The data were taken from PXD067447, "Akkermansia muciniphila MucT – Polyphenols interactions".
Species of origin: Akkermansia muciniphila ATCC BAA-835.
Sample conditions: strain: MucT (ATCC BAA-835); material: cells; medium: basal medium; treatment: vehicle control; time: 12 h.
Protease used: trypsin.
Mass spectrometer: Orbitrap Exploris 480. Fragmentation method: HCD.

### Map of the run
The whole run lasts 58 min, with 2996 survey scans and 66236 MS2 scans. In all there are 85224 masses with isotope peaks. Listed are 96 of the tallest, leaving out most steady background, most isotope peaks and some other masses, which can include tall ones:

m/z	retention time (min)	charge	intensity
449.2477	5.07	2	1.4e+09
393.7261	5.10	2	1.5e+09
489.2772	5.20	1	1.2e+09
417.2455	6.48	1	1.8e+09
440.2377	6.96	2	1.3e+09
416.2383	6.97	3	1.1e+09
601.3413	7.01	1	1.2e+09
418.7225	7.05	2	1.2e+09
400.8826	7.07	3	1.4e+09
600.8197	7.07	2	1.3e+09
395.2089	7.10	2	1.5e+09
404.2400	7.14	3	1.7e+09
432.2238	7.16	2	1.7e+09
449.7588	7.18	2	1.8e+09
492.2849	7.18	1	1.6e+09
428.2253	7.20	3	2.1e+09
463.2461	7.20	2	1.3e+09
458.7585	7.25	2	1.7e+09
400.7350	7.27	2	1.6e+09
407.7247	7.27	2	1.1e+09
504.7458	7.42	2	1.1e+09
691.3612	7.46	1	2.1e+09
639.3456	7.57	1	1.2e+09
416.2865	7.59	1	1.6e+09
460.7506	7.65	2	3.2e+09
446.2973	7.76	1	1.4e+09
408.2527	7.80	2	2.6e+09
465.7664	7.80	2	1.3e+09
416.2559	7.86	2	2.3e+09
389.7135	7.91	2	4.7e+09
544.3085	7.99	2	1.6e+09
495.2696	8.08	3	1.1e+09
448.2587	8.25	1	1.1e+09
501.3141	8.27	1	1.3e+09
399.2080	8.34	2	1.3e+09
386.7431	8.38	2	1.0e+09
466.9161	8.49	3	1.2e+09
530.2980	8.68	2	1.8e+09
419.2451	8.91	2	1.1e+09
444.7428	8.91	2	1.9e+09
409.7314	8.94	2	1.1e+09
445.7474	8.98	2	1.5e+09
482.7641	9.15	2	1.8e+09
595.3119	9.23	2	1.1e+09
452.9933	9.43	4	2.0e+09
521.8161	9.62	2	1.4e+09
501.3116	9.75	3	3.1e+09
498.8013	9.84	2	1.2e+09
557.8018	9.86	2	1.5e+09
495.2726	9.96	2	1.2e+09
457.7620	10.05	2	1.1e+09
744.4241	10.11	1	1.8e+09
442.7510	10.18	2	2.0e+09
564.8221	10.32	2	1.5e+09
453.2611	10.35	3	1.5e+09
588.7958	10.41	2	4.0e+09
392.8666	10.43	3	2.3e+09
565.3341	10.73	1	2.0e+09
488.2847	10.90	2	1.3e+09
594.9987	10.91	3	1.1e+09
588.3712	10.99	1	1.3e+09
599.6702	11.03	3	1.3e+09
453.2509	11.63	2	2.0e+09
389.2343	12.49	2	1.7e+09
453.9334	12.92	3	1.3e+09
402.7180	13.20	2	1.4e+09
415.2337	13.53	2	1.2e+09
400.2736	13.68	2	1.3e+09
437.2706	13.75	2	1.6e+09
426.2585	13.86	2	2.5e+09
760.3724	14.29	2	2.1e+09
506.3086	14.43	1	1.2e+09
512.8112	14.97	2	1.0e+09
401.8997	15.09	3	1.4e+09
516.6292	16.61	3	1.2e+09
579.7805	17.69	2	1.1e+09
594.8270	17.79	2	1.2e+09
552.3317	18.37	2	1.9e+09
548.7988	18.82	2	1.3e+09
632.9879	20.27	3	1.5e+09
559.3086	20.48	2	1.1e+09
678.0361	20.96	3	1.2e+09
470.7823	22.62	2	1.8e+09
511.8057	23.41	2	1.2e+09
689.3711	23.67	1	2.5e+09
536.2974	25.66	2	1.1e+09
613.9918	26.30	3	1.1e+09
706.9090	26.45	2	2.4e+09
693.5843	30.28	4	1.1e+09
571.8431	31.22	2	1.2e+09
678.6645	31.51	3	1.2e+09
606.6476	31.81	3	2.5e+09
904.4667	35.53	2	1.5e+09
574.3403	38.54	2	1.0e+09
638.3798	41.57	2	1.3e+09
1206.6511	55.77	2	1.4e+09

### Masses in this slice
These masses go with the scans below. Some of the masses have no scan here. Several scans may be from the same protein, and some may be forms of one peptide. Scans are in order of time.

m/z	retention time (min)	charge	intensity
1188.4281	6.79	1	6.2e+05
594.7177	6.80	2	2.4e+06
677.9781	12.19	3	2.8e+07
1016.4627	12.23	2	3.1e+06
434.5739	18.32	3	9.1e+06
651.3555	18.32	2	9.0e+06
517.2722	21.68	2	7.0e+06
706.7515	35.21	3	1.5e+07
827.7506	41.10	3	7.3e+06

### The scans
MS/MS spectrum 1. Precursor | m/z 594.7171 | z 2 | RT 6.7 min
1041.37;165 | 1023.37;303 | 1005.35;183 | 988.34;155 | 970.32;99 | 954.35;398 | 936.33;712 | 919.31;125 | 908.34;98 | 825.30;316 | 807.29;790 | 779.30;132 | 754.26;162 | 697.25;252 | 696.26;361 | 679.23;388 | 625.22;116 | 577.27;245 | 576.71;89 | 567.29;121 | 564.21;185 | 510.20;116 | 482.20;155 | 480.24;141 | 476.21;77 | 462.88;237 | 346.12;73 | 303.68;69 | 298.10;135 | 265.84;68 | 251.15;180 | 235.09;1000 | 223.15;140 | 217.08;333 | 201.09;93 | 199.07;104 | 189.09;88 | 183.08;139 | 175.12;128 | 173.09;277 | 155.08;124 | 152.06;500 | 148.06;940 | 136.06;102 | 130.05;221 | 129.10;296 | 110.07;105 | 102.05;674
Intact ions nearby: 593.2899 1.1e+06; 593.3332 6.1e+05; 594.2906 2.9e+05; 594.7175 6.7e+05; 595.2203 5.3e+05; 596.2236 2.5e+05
Annotation:
102.05,a_1+
110.07,immonium H
130.05,y_1-H2O+
148.06,y_1+
173.09,a_2+
183.08,b_2-H2O+
201.09,b_2+
217.08,y_2-H2O+
235.09,y_2+
298.10,b_3-H2O+
346.12,y_3-H2O+
510.20,EHDQ internal
564.21,b_5-H2O+
679.23,b_6-H2O+
697.25,b_6+
807.29,b_7-H2O+
825.30,b_7+
936.33,b_8-H2O+
954.35,b_8+
988.34,y_8+
1023.37,b_9-H2O+
1041.37,b_9+
Hits:
* EADEHDQESE | 99%
Protein: Replicative DNA helicase (Amuc_0427, B2UNF3)

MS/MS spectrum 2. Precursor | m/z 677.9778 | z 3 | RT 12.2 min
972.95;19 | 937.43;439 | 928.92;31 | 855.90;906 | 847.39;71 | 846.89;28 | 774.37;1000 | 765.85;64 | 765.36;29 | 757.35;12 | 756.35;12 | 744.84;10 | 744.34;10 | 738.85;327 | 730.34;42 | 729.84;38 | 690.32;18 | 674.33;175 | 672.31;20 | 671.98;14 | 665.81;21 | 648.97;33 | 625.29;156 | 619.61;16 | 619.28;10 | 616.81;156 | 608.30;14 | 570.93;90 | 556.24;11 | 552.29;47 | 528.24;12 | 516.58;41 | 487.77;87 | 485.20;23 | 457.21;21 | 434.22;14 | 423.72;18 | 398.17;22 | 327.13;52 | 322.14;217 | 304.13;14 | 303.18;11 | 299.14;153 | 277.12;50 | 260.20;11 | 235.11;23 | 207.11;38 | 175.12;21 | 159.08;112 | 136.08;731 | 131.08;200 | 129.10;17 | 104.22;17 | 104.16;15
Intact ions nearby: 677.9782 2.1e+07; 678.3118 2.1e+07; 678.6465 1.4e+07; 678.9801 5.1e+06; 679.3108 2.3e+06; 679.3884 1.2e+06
Annotation:
131.08,a_2+
136.08,immonium Y
159.08,b_2+
175.12,y_1+
207.11,AY-CO internal
235.11,AY internal
299.14,YY-CO internal
303.18,y_3+
304.13,b_3-H2O+
322.14,b_3+
327.13,YY internal
398.17,AYY internal
423.72,y_7++
434.22,y_4+
457.21,a_4+
485.20,b_4+
487.77,y_8++
528.24,a_5+
552.29,y_9++
556.24,b_5+
570.93,y_14+++
608.30,y_10-NH3++
616.81,y_10++
625.29,y_15+++
648.97,y_16+++
665.81,y_11-NH3++
671.98,prec-H2O+++
672.31,prec-NH3+++
674.33,y_11++
729.84,y_12-H2O++
730.34,y_12-NH3++
738.85,y_12++
765.36,y_13-H2O++
765.85,y_13-NH3++
774.37,y_13++
846.89,y_14-H2O++
847.39,y_14-NH3++
855.90,y_14++
928.92,y_15-NH3++
937.43,y_15++
972.95,y_16++
Hits:
* SAYYAEDEEKRQQMAGR | 99%
Protein: Replicative DNA helicase (Amuc_0427, B2UNF3)

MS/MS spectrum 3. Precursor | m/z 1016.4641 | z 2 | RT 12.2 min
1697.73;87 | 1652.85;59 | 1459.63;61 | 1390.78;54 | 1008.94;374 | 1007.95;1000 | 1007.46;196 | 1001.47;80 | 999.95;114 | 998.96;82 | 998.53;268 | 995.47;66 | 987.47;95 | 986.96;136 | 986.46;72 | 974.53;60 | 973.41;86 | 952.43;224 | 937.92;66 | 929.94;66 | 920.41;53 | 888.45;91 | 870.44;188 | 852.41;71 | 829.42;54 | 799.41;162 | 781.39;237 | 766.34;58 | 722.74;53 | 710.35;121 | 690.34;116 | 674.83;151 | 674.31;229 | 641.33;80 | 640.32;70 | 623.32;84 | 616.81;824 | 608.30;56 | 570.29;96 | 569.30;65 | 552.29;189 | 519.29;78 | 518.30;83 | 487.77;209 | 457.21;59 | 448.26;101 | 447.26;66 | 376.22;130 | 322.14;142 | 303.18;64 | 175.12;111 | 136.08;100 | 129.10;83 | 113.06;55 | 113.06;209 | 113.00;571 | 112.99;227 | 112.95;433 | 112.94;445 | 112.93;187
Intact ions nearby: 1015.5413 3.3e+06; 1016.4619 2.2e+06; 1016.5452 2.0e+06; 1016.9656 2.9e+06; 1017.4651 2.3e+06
Same neutral mass as scan 2, at another charge and at about the same time. Recurring here: that scan's b_3+, y_1+, y_3+, y_8++, y_9++ and y_10++.
Annotation:
136.08,immonium Y
175.12,y_1+
303.18,y_3+
322.14,b_3+
487.77,y_8++
552.29,y_9++
608.30,y_10-NH3++
616.81,y_10++
690.34,y_6+
829.42,y_7-NH3+
920.41,b_16-H2O++
974.53,y_8+
1007.46,prec-H2O++
1007.95,prec-NH3++
Hits:
* SAYYAEDEEKRQQMAGR | 99%
Protein: Replicative DNA helicase (Amuc_0427, B2UNF3)

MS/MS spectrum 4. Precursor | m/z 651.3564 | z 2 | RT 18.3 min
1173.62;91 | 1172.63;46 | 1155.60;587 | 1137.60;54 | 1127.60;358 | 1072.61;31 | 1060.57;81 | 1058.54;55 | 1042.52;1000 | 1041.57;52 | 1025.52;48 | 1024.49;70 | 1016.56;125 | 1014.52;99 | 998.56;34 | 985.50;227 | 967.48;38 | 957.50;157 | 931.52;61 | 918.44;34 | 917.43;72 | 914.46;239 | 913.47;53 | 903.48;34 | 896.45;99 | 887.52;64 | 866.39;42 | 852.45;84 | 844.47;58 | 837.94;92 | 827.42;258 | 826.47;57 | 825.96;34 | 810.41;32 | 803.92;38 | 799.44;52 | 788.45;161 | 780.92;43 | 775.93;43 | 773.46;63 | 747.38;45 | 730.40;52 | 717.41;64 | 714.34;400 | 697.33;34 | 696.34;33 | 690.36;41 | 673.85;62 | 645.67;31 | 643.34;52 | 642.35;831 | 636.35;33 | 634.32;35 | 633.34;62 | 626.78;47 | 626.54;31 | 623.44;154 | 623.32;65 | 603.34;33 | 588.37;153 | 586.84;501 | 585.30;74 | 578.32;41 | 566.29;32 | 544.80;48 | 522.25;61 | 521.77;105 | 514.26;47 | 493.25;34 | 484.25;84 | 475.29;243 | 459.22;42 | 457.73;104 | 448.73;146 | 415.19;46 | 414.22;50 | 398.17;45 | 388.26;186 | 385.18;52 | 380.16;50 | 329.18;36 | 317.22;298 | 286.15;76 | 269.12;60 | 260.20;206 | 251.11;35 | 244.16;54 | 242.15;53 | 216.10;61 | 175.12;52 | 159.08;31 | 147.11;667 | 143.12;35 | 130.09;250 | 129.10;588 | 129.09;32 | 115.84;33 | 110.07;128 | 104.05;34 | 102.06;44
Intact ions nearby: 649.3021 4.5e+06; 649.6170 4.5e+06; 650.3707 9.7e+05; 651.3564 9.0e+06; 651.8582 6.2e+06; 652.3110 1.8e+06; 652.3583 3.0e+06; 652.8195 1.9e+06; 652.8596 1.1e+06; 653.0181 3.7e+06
Annotation:
102.06,a_1+
129.10,y_1-H2O+
130.09,y_1-NH3+
147.11,y_1+
159.08,SA internal
216.10,SAG internal
242.15,AGL internal
260.20,y_2+
269.12,b_2-NH3+
286.15,b_2+
317.22,y_3+
329.18,ISAG internal
388.26,y_4+
398.17,b_3-NH3+
414.22,b_7++
415.19,b_3+
448.73,b_8-H2O++
457.73,b_8++
475.29,y_5+
484.25,b_9-H2O++
493.25,b_9++
514.26,b_4+
521.77,b_10++
578.32,y_11-NH3++
585.30,b_5+
586.84,y_11++
588.37,y_6+
642.35,prec-H2O++
696.34,b_6-H2O+
714.34,b_6+
717.41,y_7+
788.45,y_8+
799.44,a_7+
827.42,b_7+
887.52,y_9+
896.45,b_8-H2O+
914.46,b_8+
957.50,a_9+
967.48,b_9-H2O+
985.50,b_9+
998.56,y_10-H2O+
1014.52,a_10+
1016.56,y_10+
1042.52,b_10+
1127.60,a_11+
1137.60,b_11-H2O+
1155.60,b_11+
Hits:
* EREVAEISAGLK | 99%
Protein: Replicative DNA helicase (Amuc_0427, B2UNF3)

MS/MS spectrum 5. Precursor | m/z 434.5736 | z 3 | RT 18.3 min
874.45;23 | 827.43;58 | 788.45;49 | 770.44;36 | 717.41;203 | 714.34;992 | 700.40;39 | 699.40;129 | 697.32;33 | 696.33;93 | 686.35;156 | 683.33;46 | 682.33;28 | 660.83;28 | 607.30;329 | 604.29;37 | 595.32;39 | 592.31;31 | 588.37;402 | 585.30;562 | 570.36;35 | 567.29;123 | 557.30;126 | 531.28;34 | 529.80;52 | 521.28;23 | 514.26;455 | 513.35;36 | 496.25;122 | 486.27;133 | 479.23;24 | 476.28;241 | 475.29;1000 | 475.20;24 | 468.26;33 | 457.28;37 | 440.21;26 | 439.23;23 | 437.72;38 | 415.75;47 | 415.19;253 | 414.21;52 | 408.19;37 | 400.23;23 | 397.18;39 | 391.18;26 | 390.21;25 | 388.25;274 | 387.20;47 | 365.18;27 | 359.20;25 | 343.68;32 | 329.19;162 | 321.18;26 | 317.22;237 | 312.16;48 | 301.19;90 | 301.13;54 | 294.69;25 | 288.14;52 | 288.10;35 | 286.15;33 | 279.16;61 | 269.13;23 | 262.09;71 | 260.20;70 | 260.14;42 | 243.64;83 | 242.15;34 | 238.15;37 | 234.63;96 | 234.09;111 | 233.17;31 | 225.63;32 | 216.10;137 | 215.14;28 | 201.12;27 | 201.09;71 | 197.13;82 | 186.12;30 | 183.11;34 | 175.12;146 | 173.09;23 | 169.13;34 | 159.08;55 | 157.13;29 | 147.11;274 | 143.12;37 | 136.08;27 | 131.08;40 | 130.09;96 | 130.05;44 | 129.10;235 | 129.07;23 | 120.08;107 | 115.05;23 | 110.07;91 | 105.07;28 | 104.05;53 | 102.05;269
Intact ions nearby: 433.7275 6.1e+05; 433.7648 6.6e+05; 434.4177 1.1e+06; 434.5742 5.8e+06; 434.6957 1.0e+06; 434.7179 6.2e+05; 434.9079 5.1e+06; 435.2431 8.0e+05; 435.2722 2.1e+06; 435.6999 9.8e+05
Same neutral mass as scan 4, in a different charge state and at about the same time. Shared peaks include that scan's y_1+, y_2+, y_3+, y_4+, y_5+, y_6+, y_7+ and y_8+.
Annotation:
102.05,a_1+
129.07,AG internal
129.10,y_1-H2O+
130.09,y_1-NH3+
131.08,SA-CO internal
147.11,y_1+
159.08,SA internal
173.09,AE-CO internal
183.11,IS-H2O internal
201.09,AE internal
201.12,IS internal
216.10,SAG internal
238.15,y_5++
242.15,AGL internal
260.20,y_2+
269.13,b_2-NH3+
286.15,b_2+
294.69,y_6++
317.22,y_3+
387.20,a_3+
388.25,y_4+
397.18,b_3-H2O+
414.21,b_7++
415.19,b_3+
457.28,y_5-H2O+
475.29,y_5+
486.27,a_4+
496.25,b_4-H2O+
514.26,b_4+
557.30,a_5+
567.29,b_5-H2O+
570.36,y_6-H2O+
585.30,b_5+
588.37,y_6+
686.35,a_6+
696.33,b_6-H2O+
697.32,b_6-NH3+
699.40,y_7-H2O+
714.34,b_6+
717.41,y_7+
770.44,y_8-H2O+
788.45,y_8+
Hits:
* EREVAEISAGLK | 99%
Protein: Replicative DNA helicase (Amuc_0427, B2UNF3)

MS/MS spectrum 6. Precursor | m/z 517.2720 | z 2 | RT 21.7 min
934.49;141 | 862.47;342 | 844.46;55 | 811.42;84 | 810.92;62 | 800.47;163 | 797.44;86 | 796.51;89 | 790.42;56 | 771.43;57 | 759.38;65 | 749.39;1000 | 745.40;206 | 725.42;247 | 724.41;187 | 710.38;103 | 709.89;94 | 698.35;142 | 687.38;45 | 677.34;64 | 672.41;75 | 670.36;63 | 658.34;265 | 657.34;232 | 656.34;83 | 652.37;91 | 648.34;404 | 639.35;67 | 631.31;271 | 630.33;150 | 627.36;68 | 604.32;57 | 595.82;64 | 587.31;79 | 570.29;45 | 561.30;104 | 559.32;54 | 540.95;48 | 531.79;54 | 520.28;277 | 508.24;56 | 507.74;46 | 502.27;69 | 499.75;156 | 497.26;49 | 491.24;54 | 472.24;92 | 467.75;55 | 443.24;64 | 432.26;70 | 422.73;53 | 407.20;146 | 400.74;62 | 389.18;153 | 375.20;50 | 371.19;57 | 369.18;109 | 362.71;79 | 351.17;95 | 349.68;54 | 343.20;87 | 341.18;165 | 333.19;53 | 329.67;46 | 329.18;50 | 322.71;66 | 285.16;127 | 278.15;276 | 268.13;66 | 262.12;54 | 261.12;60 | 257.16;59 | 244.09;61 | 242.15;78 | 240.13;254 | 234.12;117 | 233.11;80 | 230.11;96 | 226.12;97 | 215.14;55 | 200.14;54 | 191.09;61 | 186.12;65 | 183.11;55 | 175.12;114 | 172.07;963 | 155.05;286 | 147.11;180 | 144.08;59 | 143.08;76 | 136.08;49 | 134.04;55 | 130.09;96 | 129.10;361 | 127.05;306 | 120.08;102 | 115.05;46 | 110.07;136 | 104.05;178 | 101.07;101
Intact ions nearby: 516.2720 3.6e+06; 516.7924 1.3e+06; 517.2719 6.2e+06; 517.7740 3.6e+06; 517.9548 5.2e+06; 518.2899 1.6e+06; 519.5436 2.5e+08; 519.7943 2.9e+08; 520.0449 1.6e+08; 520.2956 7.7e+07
Annotation:
101.07,immonium Q
104.05,immonium M
129.10,y_1-H2O+
130.09,y_1-NH3+
144.08,a_2+
147.11,y_1+
155.05,b_2-NH3+
172.07,b_2+
215.14,LT internal
230.11,TQ internal
242.15,QL internal
257.16,a_3+
261.12,y_2-NH3+
268.13,b_3-NH3+
278.15,y_2+
285.16,b_3+
369.18,b_4-NH3+
371.19,QLE internal
389.18,y_3-H2O+
407.20,y_3+
422.73,y_7-H2O++
472.24,TQLE internal
502.27,y_4-H2O+
520.28,y_4+
630.33,y_5-H2O+
631.31,y_5-NH3+
648.34,y_5+
749.39,y_6+
844.46,y_7-H2O+
862.47,y_7+
Hits:
* GNLTQLEMK | 99%
Protein: Replicative DNA helicase (Amuc_0427, B2UNF3)
Likely also present: NFLPPESAR, 2+, precursor 515.77. Ions: y_1+ 175.12, b_2+ 262.12, y_3+ 333.19, b_3+ 375.20, y_6+ 656.34, b_6+ 698.35

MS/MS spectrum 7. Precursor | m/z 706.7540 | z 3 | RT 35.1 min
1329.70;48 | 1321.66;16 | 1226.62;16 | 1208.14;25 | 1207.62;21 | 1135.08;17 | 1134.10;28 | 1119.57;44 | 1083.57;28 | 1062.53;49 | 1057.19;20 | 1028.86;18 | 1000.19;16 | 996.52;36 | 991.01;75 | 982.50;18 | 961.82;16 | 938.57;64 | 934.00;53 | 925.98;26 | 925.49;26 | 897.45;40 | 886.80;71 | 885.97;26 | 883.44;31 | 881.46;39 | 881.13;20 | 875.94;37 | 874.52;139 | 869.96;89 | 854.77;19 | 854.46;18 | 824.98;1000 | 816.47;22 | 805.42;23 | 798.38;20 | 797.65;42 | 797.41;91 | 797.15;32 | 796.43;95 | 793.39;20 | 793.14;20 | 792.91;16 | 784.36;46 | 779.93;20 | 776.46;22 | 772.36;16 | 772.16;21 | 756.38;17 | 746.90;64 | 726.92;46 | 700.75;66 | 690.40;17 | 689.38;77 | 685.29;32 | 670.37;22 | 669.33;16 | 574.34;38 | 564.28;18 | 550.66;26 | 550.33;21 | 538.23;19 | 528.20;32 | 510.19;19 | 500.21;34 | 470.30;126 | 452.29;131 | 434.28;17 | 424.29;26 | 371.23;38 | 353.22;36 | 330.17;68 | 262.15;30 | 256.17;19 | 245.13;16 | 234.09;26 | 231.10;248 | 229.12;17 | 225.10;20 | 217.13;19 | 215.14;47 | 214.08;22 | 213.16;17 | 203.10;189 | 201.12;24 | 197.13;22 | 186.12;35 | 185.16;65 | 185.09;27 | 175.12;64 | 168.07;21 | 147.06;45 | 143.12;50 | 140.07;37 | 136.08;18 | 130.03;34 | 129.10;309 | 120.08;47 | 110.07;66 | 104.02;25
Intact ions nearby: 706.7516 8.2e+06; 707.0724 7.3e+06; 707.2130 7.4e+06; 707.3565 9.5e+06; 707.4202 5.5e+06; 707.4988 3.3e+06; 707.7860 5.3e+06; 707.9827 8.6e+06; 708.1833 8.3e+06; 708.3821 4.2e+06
Annotation:
175.12,y_1+
215.14,a_2+
245.13,y_2-NH3+
262.15,y_2+
353.22,b_3-H2O+
371.23,b_3+
424.29,KVPV internal
452.29,b_4-H2O+
470.30,b_4+
550.33,b_5-NH3+
670.37,y_12++
700.75,prec-H2O+++
726.92,y_13++
776.46,y_14++
797.41,y_7-H2O+
798.38,y_7-NH3+
816.47,y_15-NH3++
824.98,y_15++
874.52,y_16++
938.57,y_17++
Hits:
* ELKVPVIVLAQLNRGPESR | 90%
Protein: Replicative DNA helicase (Amuc_0427, B2UNF3)

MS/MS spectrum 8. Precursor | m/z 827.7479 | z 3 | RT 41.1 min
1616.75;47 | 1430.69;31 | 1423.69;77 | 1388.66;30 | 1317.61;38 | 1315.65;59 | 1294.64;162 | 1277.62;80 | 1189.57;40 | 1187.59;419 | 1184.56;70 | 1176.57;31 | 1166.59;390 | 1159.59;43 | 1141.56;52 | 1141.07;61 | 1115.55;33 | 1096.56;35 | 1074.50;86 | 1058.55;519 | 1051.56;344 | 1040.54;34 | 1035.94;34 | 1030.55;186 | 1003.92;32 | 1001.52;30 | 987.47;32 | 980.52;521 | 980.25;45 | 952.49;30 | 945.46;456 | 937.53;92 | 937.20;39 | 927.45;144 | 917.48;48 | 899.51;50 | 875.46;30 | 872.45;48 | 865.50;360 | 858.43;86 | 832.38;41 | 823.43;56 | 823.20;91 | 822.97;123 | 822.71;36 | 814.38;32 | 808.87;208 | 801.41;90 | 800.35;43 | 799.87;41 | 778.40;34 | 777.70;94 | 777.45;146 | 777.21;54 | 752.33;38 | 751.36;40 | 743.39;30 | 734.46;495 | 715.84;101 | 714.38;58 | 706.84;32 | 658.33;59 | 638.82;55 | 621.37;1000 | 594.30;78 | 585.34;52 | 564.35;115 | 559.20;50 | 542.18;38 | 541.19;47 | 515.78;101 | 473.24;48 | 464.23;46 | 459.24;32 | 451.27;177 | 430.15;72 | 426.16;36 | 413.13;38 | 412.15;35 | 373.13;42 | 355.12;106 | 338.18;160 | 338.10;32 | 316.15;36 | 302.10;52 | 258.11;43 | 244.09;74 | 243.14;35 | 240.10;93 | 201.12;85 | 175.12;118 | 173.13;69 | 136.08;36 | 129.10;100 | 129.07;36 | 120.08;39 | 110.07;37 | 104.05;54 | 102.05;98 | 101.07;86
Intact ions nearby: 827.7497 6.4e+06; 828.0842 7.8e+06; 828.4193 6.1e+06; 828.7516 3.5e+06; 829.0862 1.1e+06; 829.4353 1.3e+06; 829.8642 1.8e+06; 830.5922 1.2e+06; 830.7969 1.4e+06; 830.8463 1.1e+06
Annotation:
101.07,immonium Q
102.05,immonium E
104.05,immonium M
136.08,immonium Y
173.13,a_2+
175.12,y_1+
201.12,b_2+
240.10,EQ-H2O internal
243.14,IE internal
244.09,QD internal
258.11,EQ internal
302.10,DAD internal
316.15,b_3+
338.18,y_2+
430.15,QDAD internal
451.27,y_3+
464.23,b_9-H2O++
473.24,b_9++
564.35,y_4+
585.34,b_5+
594.30,b_11++
621.37,y_5+
638.82,y_11-H2O++
658.33,b_12++
706.84,b_13-H2O++
714.38,b_6+
715.84,b_13++
734.46,y_6+
751.36,b_14++
799.87,b_15-H2O++
800.35,b_15-NH3++
801.41,b_7+
808.87,b_15++
858.43,b_8+
865.50,y_7+
927.45,b_9-H2O+
945.46,b_9+
980.52,y_8+
1030.55,a_10+
1040.54,b_10-H2O+
1051.56,y_9+
1058.55,b_10+
1141.07,y_20++
1159.59,a_11+
1166.59,y_10+
1187.59,b_11+
1277.62,y_11-NH3+
1294.64,y_11+
1315.65,b_12+
1423.69,y_12+
Hits:
* ISDLRESGSIEQDADMIGLLYR | 99%
Protein: Replicative DNA helicase (Amuc_0427, B2UNF3)

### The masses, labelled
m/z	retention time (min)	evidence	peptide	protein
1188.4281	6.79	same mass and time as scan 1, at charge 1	EADEHDQESE	Replicative DNA helicase (B2UNF3)
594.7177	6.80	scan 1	EADEHDQESE	Replicative DNA helicase (B2UNF3)
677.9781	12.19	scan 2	SAYYAEDEEKRQQMAGR	Replicative DNA helicase (B2UNF3)
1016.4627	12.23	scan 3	SAYYAEDEEKRQQMAGR	Replicative DNA helicase (B2UNF3)
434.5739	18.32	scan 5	EREVAEISAGLK	Replicative DNA helicase (B2UNF3)
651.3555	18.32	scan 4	EREVAEISAGLK	Replicative DNA helicase (B2UNF3)
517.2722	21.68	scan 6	GNLTQLEMK	Replicative DNA helicase (B2UNF3)
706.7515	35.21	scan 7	ELKVPVIVLAQLNRGPESR	Replicative DNA helicase (B2UNF3)
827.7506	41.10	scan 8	ISDLRESGSIEQDADMIGLLYR	Replicative DNA helicase (B2UNF3)

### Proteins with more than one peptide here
- Scans 1, 2, 3, 4, 5, 6, 7 and 8: 6 peptides of Replicative DNA helicase (Amuc_0427, B2UNF3). These scans cover residues 290-298, 362-373, 378-396, 406-444 and 475-484 of its 484 residues.